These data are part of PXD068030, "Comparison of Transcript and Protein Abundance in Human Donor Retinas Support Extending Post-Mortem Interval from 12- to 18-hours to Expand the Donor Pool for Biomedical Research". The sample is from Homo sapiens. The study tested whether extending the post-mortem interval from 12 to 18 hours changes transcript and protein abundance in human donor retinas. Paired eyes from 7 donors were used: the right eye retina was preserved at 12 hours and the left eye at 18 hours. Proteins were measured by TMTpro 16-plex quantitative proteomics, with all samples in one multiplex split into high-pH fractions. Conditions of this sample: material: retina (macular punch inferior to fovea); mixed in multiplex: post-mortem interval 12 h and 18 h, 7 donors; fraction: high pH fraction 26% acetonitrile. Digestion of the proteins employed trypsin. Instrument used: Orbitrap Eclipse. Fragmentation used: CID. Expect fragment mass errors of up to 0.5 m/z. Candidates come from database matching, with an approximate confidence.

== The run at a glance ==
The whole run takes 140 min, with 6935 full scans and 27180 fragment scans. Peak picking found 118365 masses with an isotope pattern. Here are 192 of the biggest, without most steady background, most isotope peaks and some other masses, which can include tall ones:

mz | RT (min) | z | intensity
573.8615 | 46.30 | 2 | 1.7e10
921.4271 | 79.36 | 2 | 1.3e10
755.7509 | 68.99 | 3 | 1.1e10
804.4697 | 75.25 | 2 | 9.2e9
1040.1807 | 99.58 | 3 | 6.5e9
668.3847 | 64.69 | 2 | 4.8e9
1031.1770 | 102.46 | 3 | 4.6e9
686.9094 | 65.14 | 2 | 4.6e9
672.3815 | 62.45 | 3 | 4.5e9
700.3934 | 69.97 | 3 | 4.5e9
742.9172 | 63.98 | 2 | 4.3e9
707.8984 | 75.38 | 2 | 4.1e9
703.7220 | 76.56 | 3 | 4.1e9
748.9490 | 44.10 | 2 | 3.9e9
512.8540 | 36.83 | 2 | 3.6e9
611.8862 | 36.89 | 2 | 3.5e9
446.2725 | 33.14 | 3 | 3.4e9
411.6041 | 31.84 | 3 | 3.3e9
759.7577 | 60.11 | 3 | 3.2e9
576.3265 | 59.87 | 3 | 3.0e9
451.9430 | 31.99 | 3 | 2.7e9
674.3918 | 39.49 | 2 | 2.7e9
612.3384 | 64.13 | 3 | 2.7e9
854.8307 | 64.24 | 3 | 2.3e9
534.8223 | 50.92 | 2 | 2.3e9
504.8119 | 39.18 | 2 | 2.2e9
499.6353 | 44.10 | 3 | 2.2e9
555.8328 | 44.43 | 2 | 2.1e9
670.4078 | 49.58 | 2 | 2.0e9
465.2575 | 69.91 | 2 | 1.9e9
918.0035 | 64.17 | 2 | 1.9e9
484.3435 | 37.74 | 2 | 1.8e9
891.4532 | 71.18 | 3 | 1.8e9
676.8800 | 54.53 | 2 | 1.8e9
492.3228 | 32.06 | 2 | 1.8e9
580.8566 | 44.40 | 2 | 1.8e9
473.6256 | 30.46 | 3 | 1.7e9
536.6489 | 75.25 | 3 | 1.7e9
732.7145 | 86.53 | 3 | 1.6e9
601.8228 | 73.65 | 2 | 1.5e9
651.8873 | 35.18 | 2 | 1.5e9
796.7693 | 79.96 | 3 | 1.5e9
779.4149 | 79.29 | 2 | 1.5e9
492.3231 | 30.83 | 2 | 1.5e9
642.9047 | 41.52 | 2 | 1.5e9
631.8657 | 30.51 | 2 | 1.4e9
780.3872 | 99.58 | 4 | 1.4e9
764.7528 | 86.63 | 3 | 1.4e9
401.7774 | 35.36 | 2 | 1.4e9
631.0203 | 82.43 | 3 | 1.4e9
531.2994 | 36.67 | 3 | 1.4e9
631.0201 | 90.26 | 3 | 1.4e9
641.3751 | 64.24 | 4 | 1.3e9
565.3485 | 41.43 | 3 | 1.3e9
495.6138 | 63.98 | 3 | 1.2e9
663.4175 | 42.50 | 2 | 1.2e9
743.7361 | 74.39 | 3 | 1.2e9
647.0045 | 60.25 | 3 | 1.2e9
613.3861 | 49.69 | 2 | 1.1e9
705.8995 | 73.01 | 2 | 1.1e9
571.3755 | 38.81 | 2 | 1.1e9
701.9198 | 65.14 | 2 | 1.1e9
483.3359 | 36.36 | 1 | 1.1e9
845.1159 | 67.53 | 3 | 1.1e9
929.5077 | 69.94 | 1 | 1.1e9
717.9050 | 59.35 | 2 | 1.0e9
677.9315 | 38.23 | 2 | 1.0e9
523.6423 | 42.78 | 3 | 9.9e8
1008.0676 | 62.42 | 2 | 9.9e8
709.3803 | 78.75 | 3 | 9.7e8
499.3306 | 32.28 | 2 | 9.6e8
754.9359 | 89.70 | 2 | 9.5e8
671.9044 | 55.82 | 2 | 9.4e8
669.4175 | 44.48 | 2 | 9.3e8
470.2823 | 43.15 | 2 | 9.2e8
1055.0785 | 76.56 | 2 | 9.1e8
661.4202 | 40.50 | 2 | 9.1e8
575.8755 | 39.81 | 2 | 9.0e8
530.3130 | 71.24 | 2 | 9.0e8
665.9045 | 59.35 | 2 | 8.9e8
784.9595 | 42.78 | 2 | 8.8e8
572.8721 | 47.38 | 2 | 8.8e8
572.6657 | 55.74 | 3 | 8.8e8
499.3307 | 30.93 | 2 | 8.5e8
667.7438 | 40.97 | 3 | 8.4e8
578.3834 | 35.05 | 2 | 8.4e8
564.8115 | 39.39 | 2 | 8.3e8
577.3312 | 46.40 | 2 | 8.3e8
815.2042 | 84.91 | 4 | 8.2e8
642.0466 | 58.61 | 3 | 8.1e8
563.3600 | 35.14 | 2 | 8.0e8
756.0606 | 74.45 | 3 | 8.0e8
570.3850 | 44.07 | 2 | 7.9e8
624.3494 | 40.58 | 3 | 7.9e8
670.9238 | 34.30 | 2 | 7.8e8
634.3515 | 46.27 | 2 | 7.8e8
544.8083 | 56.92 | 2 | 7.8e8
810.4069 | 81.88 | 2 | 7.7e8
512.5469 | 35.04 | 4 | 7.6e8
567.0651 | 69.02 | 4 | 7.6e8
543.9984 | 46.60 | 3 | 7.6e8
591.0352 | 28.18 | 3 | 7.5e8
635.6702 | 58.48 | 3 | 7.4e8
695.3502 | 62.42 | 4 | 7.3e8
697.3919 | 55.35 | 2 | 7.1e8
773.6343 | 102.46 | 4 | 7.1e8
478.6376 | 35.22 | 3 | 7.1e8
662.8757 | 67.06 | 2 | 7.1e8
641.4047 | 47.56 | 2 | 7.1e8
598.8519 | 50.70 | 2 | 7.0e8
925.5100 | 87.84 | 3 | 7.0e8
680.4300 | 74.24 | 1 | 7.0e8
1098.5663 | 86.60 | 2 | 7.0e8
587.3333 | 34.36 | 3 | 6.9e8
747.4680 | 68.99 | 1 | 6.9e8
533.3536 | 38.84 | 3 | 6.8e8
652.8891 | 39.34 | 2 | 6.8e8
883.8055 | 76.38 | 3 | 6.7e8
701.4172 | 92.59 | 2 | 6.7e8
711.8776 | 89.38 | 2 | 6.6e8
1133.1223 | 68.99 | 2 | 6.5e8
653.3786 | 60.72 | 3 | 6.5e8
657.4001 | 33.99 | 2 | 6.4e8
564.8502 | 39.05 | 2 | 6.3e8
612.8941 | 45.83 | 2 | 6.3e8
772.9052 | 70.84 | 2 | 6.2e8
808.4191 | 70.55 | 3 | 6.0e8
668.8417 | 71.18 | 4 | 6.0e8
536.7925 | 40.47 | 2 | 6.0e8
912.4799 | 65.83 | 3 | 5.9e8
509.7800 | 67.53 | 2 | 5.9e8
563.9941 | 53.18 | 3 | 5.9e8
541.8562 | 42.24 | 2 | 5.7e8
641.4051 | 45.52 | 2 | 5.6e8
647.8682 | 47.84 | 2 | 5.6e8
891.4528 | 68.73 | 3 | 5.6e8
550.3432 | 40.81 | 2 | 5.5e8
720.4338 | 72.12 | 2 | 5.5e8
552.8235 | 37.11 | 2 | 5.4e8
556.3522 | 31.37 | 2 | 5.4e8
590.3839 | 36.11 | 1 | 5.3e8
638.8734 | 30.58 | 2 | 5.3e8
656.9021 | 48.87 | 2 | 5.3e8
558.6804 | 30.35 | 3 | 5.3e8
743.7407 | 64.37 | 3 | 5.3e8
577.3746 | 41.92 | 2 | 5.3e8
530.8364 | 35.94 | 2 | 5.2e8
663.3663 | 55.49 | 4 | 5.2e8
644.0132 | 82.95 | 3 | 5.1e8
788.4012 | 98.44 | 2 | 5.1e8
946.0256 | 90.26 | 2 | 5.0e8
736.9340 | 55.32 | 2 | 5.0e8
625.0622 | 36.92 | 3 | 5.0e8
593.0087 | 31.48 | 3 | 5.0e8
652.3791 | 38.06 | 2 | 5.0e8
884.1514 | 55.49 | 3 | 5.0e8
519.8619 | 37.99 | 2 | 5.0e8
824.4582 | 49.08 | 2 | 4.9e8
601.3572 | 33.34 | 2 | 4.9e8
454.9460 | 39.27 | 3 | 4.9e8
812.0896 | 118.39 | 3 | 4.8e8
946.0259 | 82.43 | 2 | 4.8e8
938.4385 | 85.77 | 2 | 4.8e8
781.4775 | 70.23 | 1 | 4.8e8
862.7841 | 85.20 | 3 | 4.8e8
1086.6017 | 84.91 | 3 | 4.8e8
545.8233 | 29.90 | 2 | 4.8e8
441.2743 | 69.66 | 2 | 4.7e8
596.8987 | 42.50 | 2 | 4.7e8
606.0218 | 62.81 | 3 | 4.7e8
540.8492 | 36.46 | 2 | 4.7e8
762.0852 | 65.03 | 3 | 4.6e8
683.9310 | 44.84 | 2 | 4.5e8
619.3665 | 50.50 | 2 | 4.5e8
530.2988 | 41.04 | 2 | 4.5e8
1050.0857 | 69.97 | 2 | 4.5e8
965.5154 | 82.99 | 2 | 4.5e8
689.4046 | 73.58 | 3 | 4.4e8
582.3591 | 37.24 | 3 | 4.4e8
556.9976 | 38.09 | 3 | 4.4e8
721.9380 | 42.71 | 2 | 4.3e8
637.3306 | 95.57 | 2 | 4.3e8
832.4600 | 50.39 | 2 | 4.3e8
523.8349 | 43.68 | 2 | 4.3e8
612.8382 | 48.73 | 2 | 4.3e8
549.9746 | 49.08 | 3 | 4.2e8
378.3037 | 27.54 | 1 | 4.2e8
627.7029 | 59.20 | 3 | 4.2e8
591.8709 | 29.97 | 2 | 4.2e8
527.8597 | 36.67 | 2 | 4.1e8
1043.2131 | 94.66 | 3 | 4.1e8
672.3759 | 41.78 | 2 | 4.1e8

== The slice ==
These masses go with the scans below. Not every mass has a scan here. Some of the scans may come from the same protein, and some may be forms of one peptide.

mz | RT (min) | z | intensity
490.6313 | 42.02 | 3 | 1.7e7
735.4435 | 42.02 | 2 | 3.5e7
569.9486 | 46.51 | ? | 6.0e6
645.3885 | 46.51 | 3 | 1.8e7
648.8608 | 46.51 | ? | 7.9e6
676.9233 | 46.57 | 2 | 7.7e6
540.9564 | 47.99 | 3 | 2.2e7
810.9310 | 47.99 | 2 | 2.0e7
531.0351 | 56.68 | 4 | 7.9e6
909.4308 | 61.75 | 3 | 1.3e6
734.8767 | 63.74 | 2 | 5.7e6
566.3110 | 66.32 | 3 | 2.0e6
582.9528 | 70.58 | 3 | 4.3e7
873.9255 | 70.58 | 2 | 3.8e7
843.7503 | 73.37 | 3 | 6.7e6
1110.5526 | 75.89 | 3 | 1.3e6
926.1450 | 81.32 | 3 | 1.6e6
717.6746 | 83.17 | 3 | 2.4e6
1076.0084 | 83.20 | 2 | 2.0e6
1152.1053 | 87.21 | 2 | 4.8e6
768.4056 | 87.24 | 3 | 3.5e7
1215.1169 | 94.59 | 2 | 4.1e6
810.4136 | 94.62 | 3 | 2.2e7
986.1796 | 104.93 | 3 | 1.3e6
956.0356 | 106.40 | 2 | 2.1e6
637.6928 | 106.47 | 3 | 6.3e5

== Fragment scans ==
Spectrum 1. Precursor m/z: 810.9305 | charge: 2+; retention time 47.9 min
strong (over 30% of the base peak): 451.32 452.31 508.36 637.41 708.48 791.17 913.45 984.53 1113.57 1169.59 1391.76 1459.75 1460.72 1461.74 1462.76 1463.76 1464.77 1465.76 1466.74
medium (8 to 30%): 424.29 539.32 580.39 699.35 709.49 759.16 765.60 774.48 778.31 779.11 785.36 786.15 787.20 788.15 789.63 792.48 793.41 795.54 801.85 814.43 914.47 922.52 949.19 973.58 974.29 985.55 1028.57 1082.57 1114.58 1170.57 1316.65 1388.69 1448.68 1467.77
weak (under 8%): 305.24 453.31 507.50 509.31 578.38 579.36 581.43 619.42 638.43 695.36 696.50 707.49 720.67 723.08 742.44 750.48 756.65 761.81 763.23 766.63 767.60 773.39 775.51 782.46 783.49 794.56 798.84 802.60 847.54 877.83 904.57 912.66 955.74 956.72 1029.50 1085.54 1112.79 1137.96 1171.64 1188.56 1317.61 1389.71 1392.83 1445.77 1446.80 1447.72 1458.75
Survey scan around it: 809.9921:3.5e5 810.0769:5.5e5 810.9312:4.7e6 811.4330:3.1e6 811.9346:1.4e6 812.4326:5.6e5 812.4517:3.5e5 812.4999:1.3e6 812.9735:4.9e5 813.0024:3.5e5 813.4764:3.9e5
Fragment assignments:
y1 451.32
y2 508.36
y3 637.41
y4 708.48
y6 922.52
y7 1082.57
y8 1169.59
b1 452.31
b2 539.32
b3 699.35
b4 814.43
b5 913.45
b6 984.53
b7 1113.57
b8 1170.57
y3-18 619.42
y6-18 904.57
a1 424.29
a7 1085.54
precursor-18^2 801.85
b1 iso1 453.31
y2 iso1 509.31
y3 iso1 638.43
y4 iso1 709.49
b5 iso1 914.47
b6 iso1 985.55
b7 iso1 1114.58
b8 iso1 1171.64
Candidates, best first: {"(tmtpro)-FSC(cam)DVAEGK(tmtpro)": "99%"}
Protein: Glycogen debranching enzyme (AGL, P35573)

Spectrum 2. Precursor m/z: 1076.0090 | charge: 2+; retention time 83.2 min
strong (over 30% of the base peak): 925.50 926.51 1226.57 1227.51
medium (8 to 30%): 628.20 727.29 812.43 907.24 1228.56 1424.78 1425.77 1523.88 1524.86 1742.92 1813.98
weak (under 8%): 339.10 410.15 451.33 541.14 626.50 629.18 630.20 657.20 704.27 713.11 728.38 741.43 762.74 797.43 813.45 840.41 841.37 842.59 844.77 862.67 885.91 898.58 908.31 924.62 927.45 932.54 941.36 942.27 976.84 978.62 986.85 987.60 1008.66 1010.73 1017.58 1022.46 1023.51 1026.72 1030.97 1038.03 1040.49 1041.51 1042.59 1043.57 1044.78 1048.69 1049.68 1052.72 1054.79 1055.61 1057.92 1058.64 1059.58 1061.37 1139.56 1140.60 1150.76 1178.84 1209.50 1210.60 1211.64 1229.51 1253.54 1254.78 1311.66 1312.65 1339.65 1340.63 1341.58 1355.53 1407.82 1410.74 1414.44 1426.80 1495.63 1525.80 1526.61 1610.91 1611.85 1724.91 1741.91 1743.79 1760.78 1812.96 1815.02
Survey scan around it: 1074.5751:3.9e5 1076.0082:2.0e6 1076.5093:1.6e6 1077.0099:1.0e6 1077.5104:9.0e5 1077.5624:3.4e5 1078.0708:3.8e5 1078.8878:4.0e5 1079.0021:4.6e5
Fragment assignments:
y2 339.10
y3 410.15
y4 541.14
y5 628.20
y6 727.29
y7 840.41
y8 941.36
y11 1226.57
y12 1339.65
y13 1410.74
b3 626.50
b4 741.43
b5 812.43
b6 925.50
b7 1022.46
b9 1210.60
b10 1311.66
b11 1424.78
b12 1523.88
b13 1610.91
b14 1741.91
b15 1812.96
y5 iso1 629.18
y6 iso1 728.38
b5 iso1 813.45
y7 iso1 841.37
b6 iso1 926.51
b7 iso1 1023.51
b9 iso1 1211.64
y11 iso1 1227.51
b10 iso1 1312.65
y12 iso1 1340.63
b11 iso1 1425.77
b12 iso1 1524.86
b15 iso1 1813.98
Candidates, best first: {"(tmtpro)-SAYDALPSTTIVSMAC(cam)C(cam)": "99%"}
Protein: Glycogen debranching enzyme (AGL, P35573)

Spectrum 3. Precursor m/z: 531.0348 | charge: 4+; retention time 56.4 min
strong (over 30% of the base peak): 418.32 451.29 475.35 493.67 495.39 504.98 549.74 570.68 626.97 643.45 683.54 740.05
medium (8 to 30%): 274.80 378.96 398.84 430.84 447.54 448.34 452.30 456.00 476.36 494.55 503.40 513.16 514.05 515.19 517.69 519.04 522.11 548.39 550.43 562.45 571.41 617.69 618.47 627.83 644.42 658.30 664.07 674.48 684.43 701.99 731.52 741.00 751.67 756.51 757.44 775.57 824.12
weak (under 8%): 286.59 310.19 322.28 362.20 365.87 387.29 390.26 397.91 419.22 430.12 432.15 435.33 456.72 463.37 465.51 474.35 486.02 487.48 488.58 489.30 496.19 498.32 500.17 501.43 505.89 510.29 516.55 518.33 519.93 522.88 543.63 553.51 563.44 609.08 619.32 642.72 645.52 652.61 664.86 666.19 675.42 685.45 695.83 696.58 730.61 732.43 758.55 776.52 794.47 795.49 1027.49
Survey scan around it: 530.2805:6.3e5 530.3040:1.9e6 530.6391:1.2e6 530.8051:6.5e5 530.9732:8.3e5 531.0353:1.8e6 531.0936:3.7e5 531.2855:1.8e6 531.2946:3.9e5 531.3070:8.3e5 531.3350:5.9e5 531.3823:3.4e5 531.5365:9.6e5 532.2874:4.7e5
Fragment assignments:
y4 489.30
y8^2 504.98
y9^2 562.45
y10^2 626.97
y10^3 418.32
y11^2 683.54
y12^2 740.05
y12^3 493.67
y13^2 775.57
y14^2 824.12
y14^3 549.74
b1 362.20
b2 475.35
b4 643.45
b5 756.51
b11^2 751.67
b2 iso1 476.36
b4 iso1 644.42
Candidates, best first: {"(tmtpro)-GIPALIENDHHMNSIR": "99%"}
Protein: Glycogen debranching enzyme (AGL, P35573)

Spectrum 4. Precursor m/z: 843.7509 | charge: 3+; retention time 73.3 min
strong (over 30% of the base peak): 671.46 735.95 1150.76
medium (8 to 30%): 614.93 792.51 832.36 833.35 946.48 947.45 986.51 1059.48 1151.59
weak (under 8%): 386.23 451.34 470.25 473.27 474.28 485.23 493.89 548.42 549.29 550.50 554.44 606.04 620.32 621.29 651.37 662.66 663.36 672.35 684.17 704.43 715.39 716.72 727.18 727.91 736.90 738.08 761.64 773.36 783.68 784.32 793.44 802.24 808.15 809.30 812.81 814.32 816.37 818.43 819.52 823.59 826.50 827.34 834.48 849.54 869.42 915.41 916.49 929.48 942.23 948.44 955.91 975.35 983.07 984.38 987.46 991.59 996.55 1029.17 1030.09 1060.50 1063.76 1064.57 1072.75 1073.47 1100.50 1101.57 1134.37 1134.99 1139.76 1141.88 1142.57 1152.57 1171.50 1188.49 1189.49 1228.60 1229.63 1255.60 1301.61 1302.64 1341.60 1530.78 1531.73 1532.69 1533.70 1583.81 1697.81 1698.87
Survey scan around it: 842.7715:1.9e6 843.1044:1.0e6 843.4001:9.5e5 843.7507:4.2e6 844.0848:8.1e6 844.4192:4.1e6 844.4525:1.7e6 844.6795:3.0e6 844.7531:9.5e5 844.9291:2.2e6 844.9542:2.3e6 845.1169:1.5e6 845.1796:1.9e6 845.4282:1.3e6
Fragment assignments:
y3 386.23
y4 473.27
y5 620.32
y7 832.36
y8 946.48
y9 1059.48
y10 1188.49
y11 1301.61
y11^2 651.37
b5 915.41
b6 986.51
b7 1100.50
b8 1228.60
b8^2 614.93
b9 1341.60
b9^2 671.46
b10^2 735.95
b11 1583.81
b11^2 792.51
b12 1697.81
b12^2 849.54
b15^2 1029.17
b17^2 1150.76
y7-18 814.32
b4-18 784.32
y4 iso1 474.28
y5 iso1 621.29
y7 iso1 833.35
y8 iso1 947.45
b6 iso1 987.46
b7 iso1 1101.57
y10 iso1 1189.49
b8 iso1 1229.63
y11 iso1 1302.64
b12 iso1 1698.87
Candidates, best first: {"(tmtpro)-SC(cam)YSLANQLELNPDFSRPN": "99%"}
Protein: Glycogen debranching enzyme (AGL, P35573)

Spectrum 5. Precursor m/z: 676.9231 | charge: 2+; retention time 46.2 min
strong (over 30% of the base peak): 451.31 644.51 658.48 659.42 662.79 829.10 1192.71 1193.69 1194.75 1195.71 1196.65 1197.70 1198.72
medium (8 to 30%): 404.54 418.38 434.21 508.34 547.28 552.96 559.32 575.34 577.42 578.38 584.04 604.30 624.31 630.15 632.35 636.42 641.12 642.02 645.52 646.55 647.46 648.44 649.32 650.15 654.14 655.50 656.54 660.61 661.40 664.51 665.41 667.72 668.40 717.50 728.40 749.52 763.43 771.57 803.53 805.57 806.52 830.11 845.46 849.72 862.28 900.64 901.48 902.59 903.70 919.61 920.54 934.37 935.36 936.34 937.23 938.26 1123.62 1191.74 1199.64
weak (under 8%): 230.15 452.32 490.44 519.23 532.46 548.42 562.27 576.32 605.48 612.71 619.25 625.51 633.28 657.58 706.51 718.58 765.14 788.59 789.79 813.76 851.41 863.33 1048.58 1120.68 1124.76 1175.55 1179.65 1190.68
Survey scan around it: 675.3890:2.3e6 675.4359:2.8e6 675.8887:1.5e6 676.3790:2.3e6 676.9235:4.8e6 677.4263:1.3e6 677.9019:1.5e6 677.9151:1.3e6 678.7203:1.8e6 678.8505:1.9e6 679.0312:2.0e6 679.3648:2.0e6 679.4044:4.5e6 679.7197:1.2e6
Fragment assignments:
y1 451.31
y2 508.34
y3 636.42
y4 749.52
y5 806.52
y6 919.61
b1 434.21
b2 547.28
b3 604.30
b4 717.50
b5 845.46
y5-18 788.59
a2 519.23
b6 or y6-17 902.59
y1 iso1 452.32
b2 iso1 548.42
b3 iso1 605.48
b4 iso1 718.58
y6 iso1 920.54
Candidates, best first: {"(tmtpro)-ELGLQGK(tmtpro)": "90%"}
Protein: Microtubule-associated protein 1A (MAP1A, P78559)

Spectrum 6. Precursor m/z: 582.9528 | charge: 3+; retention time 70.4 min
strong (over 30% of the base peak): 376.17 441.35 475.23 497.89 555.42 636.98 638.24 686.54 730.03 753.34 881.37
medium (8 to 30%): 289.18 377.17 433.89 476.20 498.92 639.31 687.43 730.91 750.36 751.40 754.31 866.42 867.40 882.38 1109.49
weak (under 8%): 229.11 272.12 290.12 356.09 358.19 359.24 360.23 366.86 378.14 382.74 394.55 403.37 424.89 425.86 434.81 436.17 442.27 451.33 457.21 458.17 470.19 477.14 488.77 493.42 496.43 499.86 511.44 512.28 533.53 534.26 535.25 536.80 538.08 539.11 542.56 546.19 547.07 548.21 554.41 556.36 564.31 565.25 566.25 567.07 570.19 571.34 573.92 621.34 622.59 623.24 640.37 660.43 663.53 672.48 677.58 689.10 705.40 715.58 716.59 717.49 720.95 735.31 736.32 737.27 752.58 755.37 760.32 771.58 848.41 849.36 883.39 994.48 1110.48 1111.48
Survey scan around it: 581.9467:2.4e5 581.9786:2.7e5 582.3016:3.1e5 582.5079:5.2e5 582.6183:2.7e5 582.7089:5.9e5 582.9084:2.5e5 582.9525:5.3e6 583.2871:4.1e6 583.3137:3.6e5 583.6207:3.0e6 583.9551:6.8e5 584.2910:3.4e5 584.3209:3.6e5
Fragment assignments:
y2 289.18
y3 376.17
y4 475.23
y5 638.24
y6 753.34
y7 866.42
y7^2 433.89
b3 564.31
b4 750.36
b5 881.37
b5^2 441.35
b6 994.48
b6^2 497.89
b7 1109.49
b7^2 555.42
b8^2 636.98
b9^2 686.54
b10^2 730.03
y2-17 272.12
y4-17 458.17
y6-18 735.31
y6-17 736.32
y7-18 848.41
y4 iso1 476.20
y5 iso1 639.31
y6-17 iso1 737.27
b4 iso1 751.40
y6 iso1 754.31
y7 iso1 867.40
b5 iso1 882.38
b7 iso1 1110.48
Candidates, best first: {"(tmtpro)-SGDWMIDYVSNR": "99%"}
Protein: Glycogen debranching enzyme (AGL, P35573)

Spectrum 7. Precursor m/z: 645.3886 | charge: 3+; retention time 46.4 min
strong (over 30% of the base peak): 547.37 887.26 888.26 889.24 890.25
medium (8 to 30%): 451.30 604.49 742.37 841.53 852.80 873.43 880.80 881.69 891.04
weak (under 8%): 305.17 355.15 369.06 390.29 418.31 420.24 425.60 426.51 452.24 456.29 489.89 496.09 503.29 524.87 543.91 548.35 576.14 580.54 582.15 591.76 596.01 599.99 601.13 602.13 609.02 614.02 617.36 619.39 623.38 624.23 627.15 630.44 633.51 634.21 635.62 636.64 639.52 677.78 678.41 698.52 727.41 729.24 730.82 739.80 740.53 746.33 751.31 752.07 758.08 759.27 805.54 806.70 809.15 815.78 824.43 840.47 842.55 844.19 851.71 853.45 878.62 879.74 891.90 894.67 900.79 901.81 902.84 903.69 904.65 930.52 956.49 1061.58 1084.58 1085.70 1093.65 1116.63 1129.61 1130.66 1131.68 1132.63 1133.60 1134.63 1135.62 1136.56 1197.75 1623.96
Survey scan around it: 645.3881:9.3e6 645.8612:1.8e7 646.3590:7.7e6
Fragment assignments:
y1 451.30
y2 580.54
y3 727.41
y4 841.53
y6 1084.58
b3^2 489.89
b4 1093.65
b4^2 547.37
b5^2 604.49
b7^2 742.37
y1 iso1 452.24
y4 iso1 842.55
y6 iso1 1085.70
Candidates, best first: {"(tmtpro)-K(tmtpro)IQDNFEK(tmtpro)": "90%"}
Protein: Glycogen debranching enzyme (AGL, P35573)

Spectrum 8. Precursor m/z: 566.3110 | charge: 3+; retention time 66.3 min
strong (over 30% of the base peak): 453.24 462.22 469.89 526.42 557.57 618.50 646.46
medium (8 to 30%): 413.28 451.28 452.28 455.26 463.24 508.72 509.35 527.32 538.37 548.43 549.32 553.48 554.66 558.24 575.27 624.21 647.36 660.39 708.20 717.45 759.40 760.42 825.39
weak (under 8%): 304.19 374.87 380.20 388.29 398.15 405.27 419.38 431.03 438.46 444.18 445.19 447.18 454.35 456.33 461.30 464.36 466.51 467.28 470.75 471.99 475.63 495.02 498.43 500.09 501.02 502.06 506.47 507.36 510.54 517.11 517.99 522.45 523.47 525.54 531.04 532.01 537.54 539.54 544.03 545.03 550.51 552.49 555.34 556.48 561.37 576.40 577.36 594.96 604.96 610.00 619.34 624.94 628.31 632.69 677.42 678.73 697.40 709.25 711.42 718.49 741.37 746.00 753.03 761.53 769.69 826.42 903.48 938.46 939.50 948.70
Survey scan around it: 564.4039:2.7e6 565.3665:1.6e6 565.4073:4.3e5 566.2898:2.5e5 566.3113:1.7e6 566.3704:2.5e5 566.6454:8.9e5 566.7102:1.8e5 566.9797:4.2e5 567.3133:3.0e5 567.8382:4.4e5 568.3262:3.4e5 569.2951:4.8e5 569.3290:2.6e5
Fragment assignments:
y3 405.27
y4 462.22
y5 575.27
y6 646.46
y7 759.40
b4 825.39
b5 938.46
b5^2 469.89
b6^2 526.42
b8^2 618.50
y4-18 444.18
y5-17 558.24
y4 iso1 463.24
y5 iso1 576.40
y6 iso1 647.36
y7 iso1 760.42
b4 iso1 826.42
b5 iso1 939.50
Candidates, best first: {"(tmtpro)-EYNNLLALGTER": "99%"}
Protein: Liprin-alpha-2 (PPFIA2, O75334)

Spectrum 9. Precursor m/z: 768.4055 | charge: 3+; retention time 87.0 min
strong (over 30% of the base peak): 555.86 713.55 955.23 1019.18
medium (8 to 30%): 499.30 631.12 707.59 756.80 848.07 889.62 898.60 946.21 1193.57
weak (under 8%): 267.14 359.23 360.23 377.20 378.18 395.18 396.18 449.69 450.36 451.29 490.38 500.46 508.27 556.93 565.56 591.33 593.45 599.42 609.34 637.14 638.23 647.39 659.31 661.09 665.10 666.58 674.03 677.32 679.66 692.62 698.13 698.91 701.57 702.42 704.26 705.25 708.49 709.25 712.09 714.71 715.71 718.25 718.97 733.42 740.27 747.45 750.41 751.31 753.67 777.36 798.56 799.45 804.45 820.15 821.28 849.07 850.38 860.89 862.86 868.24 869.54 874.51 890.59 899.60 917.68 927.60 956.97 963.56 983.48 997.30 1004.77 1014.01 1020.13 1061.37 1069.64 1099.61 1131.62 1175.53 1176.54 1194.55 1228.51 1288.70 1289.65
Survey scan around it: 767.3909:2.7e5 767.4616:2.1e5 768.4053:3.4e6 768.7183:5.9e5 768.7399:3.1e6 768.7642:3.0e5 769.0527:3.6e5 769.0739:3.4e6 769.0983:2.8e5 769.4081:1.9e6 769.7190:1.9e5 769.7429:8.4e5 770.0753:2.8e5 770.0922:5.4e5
Fragment assignments:
y2 267.14
y3 395.18
y5 609.34
y10 1193.57
b4 647.39
b6^2 449.69
b7^2 499.30
b8^2 555.86
b10^2 661.09
b12^2 798.56
b13^2 848.07
b15^2 955.23
b16^2 1019.18
y3-18 377.20
y10-18 1175.53
y11-18 1288.70
b14-18^2 889.62
b15-18^2 946.21
b14^2 or b6 898.60
y3-18 iso1 378.18
y3 iso1 396.18
y10-18 iso1 1176.54
y10 iso1 1194.55
y11-18 iso1 1289.65
Candidates, best first: {"(tmtpro)-VGADNHVLPLDC(cam)VTLQTF": "99%"}
Protein: Glycogen debranching enzyme (AGL, P35573)

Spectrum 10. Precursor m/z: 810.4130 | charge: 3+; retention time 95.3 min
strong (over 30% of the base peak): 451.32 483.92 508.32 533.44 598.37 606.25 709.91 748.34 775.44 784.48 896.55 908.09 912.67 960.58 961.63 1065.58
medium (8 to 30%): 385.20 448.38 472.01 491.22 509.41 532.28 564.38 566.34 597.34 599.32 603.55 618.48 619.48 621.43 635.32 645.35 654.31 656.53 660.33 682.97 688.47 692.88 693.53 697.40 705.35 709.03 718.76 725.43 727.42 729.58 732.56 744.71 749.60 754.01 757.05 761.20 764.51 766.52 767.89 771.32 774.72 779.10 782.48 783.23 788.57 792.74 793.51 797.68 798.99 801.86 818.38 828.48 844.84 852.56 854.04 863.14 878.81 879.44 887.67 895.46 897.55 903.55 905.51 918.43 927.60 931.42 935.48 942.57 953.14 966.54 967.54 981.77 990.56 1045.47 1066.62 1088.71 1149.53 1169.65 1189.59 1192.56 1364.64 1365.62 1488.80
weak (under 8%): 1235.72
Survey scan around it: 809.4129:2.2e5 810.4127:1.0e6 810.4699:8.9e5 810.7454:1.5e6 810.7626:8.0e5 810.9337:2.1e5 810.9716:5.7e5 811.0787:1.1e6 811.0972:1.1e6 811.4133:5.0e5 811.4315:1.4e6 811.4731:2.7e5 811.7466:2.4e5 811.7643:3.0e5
Fragment assignments:
y5 491.22
y6 606.25
y7 705.35
y8 818.38
y9 931.42
y10 1045.47
y11 1192.56
y13 1364.64
y13^2 682.97
y14^2 732.56
y15^2 767.89
b3 564.38
b4 635.32
b5 748.34
b6 895.46
b7 966.54
b7^2 483.92
b8 1065.58
b8^2 533.44
b11^2 692.88
b14^2 863.14
b15^2 912.67
b7 iso1 967.54
b8 iso1 1066.62
y13 iso1 1365.62
Candidates, best first: {"(tmtpro)-GDSALFAVN(deam)GFNILVDGGSDR": "90%"}
Protein: Microtubule-associated protein 1A (MAP1A, P78559)

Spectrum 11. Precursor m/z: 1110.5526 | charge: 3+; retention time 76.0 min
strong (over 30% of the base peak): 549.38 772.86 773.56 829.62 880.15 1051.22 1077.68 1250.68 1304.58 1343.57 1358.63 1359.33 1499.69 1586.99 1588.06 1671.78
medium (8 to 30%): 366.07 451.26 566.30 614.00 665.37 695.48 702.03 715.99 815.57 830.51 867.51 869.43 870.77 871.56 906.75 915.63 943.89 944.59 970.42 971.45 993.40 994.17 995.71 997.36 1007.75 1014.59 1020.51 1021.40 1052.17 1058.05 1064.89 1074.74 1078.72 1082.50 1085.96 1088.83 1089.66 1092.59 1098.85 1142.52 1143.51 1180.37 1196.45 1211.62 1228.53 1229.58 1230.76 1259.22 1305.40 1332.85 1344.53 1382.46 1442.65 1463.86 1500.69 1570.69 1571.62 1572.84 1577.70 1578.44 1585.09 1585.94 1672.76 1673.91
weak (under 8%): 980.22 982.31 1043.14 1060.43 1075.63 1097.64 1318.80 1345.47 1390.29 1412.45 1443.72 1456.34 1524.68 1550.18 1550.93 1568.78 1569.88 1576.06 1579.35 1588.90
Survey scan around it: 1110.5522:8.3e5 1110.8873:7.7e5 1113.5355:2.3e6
Fragment assignments:
y5 566.30
y6 665.37
y8 869.43
y9 970.42
y11 1228.53
y12 1343.57
y13 1442.65
y14 1499.69
y15 1570.69
y16 1671.78
y23^2 1390.29
b4 1097.64
b4^2 549.38
b5^2 614.00
b7^2 715.99
b8^2 772.86
b9^2 829.62
b10^2 880.15
b11^2 915.63
b12^2 943.89
b13^2 993.40
b14^2 1051.22
b16^2 1180.37
b18^2 1259.22
b19^2 1332.85
b20^2 1382.46
b21^2 1463.86
b24^2 1577.70
y10-17 1082.50
y11-17 1211.62
b24-18^2 1568.78
y9 iso1 971.45
y11 iso1 1229.58
y12 iso1 1344.53
y13 iso1 1443.72
y14 iso1 1500.69
y15 iso1 1571.62
y16 iso1 1672.76
Candidates, best first: {"(tmtpro)-NMK(tmtpro)DEGFNITAGVDEETGFVYGGNR as its M+1 isotope": "99%"}
Protein: Glycogen debranching enzyme (AGL, P35573)

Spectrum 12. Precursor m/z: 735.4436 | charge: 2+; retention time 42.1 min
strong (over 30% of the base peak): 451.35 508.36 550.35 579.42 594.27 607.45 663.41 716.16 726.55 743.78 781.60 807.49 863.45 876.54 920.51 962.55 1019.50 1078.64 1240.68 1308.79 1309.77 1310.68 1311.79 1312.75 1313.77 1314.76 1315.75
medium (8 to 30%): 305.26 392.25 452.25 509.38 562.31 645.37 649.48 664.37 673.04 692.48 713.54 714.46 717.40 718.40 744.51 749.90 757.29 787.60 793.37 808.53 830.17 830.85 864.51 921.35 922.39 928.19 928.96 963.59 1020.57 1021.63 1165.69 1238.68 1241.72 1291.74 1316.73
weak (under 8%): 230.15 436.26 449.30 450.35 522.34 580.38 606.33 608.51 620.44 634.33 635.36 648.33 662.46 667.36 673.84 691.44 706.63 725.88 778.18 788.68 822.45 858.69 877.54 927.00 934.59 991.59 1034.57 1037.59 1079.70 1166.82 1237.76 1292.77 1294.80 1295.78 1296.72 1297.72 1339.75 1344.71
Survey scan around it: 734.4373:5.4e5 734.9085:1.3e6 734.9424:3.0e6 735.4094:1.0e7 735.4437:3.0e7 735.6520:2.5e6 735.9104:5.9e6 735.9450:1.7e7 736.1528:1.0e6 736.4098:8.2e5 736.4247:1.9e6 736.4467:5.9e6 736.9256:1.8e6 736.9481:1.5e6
Fragment assignments:
y1 451.35
y2 508.36
y3 607.45
y5 807.49
y6 920.51
y7 1021.63
y8 1078.64
b1 392.25
b2 449.30
b3 550.35
b4 663.41
b6 863.45
b7 962.55
b8 1019.50
b4-18 645.37
a3 522.34
a7 934.59
a8 991.59
precursor-18^2 726.55
y1 iso1 452.25
y2 iso1 509.38
y3 iso1 608.51
b4 iso1 664.37
y5 iso1 808.53
b6 iso1 864.51
y6 iso1 921.35
b7 iso1 963.59
b8 iso1 1020.57
y8 iso1 1079.70
Candidates, best first: {"(tmtpro)-SGTIAEVGK(tmtpro)": "99%"}
Protein: Glycogen debranching enzyme (AGL, P35573)

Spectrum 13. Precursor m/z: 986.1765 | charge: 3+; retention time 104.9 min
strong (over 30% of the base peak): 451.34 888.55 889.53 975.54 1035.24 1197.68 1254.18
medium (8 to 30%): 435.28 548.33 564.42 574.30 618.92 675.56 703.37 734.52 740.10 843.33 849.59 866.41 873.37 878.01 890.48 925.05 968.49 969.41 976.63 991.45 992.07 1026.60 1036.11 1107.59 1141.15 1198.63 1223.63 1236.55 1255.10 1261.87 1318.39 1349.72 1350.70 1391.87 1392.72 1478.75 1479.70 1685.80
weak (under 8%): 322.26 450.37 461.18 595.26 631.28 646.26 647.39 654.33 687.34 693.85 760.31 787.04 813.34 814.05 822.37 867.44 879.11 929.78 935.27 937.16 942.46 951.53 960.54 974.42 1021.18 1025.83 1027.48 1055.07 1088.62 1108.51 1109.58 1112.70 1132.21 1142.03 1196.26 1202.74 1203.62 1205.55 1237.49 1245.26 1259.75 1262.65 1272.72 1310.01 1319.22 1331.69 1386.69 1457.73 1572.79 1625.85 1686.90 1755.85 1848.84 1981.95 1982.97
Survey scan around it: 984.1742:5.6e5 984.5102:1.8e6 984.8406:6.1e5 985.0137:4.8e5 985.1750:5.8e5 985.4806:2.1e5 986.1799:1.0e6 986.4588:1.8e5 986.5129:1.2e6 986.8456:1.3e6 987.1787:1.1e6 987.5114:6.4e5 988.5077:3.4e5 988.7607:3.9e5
Fragment assignments:
y2 322.26
y3 435.28
y4 548.33
y5 647.39
y6 734.52
y8 888.55
y9 975.54
y10 1088.62
y11 1202.74
y13^2 740.10
b3 574.30
b4 703.37
b5 866.41
b7 1107.59
b8 1236.55
b8^2 618.92
b9 1349.72
b9^2 675.56
b11 1625.85
b11^2 813.34
b12^2 878.01
b14 1981.95
b14^2 991.45
b15^2 1035.24
b20^2 1261.87
b21^2 1318.39
b22^2 1391.87
b19-18^2 1196.26
a6 951.53
b10 or y13 1478.75
b5 iso1 867.44
y8 iso1 889.53
y9 iso1 976.63
b7 iso1 1108.51
y11 iso1 1203.62
b8 iso1 1237.49
b9 iso1 1350.70
b14 iso1 1982.97
Candidates, best first: {"(tmtpro)-GPN(deam)EYIQEIEFENLSPGSVIIFR": "95%"}
Protein: Glycogen debranching enzyme (AGL, P35573)

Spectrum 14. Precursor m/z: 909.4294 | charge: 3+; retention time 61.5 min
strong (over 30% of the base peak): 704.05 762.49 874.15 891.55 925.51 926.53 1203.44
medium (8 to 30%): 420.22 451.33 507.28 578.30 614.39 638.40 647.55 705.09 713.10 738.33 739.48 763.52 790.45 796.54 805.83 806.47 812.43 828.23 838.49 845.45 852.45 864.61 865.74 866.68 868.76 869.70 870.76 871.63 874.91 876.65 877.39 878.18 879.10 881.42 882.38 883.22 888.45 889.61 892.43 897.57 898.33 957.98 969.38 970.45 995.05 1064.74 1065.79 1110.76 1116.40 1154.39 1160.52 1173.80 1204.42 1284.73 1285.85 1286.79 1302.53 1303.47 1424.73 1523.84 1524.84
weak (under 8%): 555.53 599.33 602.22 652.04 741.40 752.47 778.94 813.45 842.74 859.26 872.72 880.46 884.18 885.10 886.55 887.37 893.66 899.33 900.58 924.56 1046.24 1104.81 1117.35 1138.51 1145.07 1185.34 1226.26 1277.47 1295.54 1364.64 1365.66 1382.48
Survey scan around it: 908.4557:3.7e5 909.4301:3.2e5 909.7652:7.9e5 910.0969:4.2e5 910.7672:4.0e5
Compared with scan 2, the neutral mass is about 575.26 Da heavier. The peaks in common include scan 2's b4, b5, b6, b11 and b12. Moved by the same mass: that scan's y4 to 1116.40 (y10 here), y5 to 1203.44 (y11 here), y6 to 1302.53 (y12 here).
Fragment assignments:
y4 420.22
y5 507.28
y6 578.30
y7 738.33
y8 898.33
y9 969.38
y10 1116.40
y11 1203.44
y11^2 602.22
y12 1302.53
y12^2 652.04
y18^2 957.98
b4 741.40
b5 812.43
b6 925.51
b11 1424.73
b11^2 713.10
b12 1523.84
b12^2 762.49
b16^2 995.05
b18^2 1110.76
b19^2 1154.39
b21^2 1226.26
b11-18^2 704.05
b19-18^2 1145.07
y7 iso1 739.48
b5 iso1 813.45
y8 iso1 899.33
b6 iso1 926.53
y9 iso1 970.45
y10 iso1 1117.35
y11 iso1 1204.42
y12 iso1 1303.47
b12 iso1 1524.84
Candidates, best first: {"(tmtpro)-SAYDALPSTTIVSM(ox)AC(cam)C(cam)ASGSTR": "99%"}
Protein: Glycogen debranching enzyme (AGL, P35573)

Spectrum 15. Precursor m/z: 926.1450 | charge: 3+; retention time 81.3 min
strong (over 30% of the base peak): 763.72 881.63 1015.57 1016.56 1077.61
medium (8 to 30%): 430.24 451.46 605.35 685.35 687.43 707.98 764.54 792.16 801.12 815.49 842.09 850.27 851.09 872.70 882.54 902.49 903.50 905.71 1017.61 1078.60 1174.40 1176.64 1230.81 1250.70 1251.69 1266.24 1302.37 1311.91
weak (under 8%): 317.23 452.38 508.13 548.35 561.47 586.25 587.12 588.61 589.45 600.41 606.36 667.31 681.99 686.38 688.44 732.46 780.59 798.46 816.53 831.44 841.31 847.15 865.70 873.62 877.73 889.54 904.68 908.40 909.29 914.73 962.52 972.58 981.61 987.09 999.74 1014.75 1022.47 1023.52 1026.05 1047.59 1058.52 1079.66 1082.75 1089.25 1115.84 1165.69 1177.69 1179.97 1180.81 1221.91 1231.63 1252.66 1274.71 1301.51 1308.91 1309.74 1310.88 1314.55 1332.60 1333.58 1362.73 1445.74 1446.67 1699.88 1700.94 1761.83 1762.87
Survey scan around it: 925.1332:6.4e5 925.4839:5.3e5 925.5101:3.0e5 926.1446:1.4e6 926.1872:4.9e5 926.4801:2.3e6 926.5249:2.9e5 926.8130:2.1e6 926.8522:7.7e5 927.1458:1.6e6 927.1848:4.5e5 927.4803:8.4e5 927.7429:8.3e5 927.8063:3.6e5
Fragment assignments:
y3 317.23
y4 430.24
y6 600.41
y7 687.43
y8 815.49
y9 962.52
y10 1077.61
y11 1176.64
y13 1362.73
y13^2 681.99
y14^2 732.46
y17 1761.83
y17^2 881.63
b2 605.35
b4 831.44
b5 902.49
b6 1015.57
b10^2 707.98
b12^2 801.12
b13 1699.88
b13^2 850.27
b15^2 981.61
b19^2 1174.40
b20^2 1230.81
b21^2 1266.24
y8-17 798.46
y14-18 1445.74
y17-18^2 872.70
b3-17 685.35
b12-18^2 792.16
b2 iso1 606.36
b3-17 iso1 686.38
y7 iso1 688.44
y8 iso1 816.53
b5 iso1 903.50
b6 iso1 1016.56
y10 iso1 1078.60
y11 iso1 1177.69
y14-18 iso1 1446.67
b13 iso1 1700.94
y17 iso1 1762.87
Candidates, best first: {"(tmtpro)-WNPEALPSNTGEVN(deam)FQSGIIAAR": "98%"}
Protein: Glycogen debranching enzyme (AGL, P35573)

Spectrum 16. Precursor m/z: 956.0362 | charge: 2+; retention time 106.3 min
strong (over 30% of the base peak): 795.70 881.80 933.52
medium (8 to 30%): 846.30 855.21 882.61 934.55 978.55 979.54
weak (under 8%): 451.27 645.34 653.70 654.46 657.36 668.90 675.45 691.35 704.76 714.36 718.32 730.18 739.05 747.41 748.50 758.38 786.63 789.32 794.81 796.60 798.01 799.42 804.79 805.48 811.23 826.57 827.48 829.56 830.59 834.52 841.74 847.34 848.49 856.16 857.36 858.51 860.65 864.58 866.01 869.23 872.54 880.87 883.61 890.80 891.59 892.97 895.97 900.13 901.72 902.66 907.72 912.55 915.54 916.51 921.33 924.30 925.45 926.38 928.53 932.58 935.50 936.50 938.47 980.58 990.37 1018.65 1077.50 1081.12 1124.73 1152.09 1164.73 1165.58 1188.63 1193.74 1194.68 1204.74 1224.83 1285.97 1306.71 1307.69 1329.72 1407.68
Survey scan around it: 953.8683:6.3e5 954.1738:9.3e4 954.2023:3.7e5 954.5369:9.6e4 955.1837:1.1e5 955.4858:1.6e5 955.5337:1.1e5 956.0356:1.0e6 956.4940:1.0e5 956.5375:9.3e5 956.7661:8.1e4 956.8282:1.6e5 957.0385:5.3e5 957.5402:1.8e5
Fragment assignments:
y8 881.80
y9 978.55
b4 747.41
b6 933.52
b6-18 915.54
y8 iso1 882.61
b6-18 iso1 916.51
b6 iso1 934.55
Candidates, best first: {"(tmtpro)-EAEISVPYLTSITAL": "99%"}
Protein: Microtubule-associated protein 1A (MAP1A, P78559)

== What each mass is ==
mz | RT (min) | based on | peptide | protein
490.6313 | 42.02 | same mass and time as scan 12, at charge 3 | (tmtpro)-SGTIAEVGK(tmtpro) | AGL
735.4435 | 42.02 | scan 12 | (tmtpro)-SGTIAEVGK(tmtpro) | AGL
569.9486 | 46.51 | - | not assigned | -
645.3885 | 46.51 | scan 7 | (tmtpro)-K(tmtpro)IQDNFEK(tmtpro) | AGL
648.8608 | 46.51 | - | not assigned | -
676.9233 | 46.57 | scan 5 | (tmtpro)-ELGLQGK(tmtpro) | MAP1A
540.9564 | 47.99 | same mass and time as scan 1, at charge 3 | (tmtpro)-FSC(cam)DVAEGK(tmtpro) | AGL
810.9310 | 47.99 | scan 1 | (tmtpro)-FSC(cam)DVAEGK(tmtpro) | AGL
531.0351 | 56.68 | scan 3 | (tmtpro)-GIPALIENDHHMNSIR | AGL
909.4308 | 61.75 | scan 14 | (tmtpro)-SAYDALPSTTIVSM(ox)AC(cam)C(cam)ASGSTR | AGL
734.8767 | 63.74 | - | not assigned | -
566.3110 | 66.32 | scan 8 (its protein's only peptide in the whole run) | (tmtpro)-EYNNLLALGTER | PPFIA2 (rests on one peptide)
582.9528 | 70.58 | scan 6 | (tmtpro)-SGDWMIDYVSNR | AGL
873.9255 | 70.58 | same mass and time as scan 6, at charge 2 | (tmtpro)-SGDWMIDYVSNR | AGL
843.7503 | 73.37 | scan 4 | (tmtpro)-SC(cam)YSLANQLELNPDFSRPN | AGL
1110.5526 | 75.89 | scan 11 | (tmtpro)-NMK(tmtpro)DEGFNITAGVDEETGFVYGGNR as its M+1 isotope | AGL
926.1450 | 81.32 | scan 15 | (tmtpro)-WNPEALPSNTGEVN(deam)FQSGIIAAR | AGL
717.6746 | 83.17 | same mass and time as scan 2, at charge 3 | (tmtpro)-SAYDALPSTTIVSMAC(cam)C(cam) | AGL
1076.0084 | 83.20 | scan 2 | (tmtpro)-SAYDALPSTTIVSMAC(cam)C(cam) | AGL
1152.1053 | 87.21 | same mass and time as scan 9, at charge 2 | (tmtpro)-VGADNHVLPLDC(cam)VTLQTF | AGL
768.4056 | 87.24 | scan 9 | (tmtpro)-VGADNHVLPLDC(cam)VTLQTF | AGL
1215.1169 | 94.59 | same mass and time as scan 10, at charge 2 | (tmtpro)-GDSALFAVN(deam)GFNILVDGGSDR | MAP1A
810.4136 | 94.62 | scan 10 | (tmtpro)-GDSALFAVN(deam)GFNILVDGGSDR | MAP1A
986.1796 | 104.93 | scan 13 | (tmtpro)-GPN(deam)EYIQEIEFENLSPGSVIIFR | AGL
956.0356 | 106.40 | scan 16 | (tmtpro)-EAEISVPYLTSITAL | MAP1A
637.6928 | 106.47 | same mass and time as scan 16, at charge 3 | (tmtpro)-EAEISVPYLTSITAL | MAP1A

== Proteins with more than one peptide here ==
- Scans 1, 2, 3, 4, 6, 7, 9, 11, 12, 13, 14 and 15: 12 peptides of Glycogen debranching enzyme (AGL, P35573). These scans cover residues 115-132, 171-189, 257-265, 270-285, 636-658, 680-702, 827-849, 962-973, 978-986, 1229-1253 and 1330-1337 of its 1532 residues.
- Scans 5, 10 and 16: 3 peptides of Microtubule-associated protein 1A (MAP1A, P78559). These scans cover residues 48-68, 236-250 and 703-709 of its 2803 residues.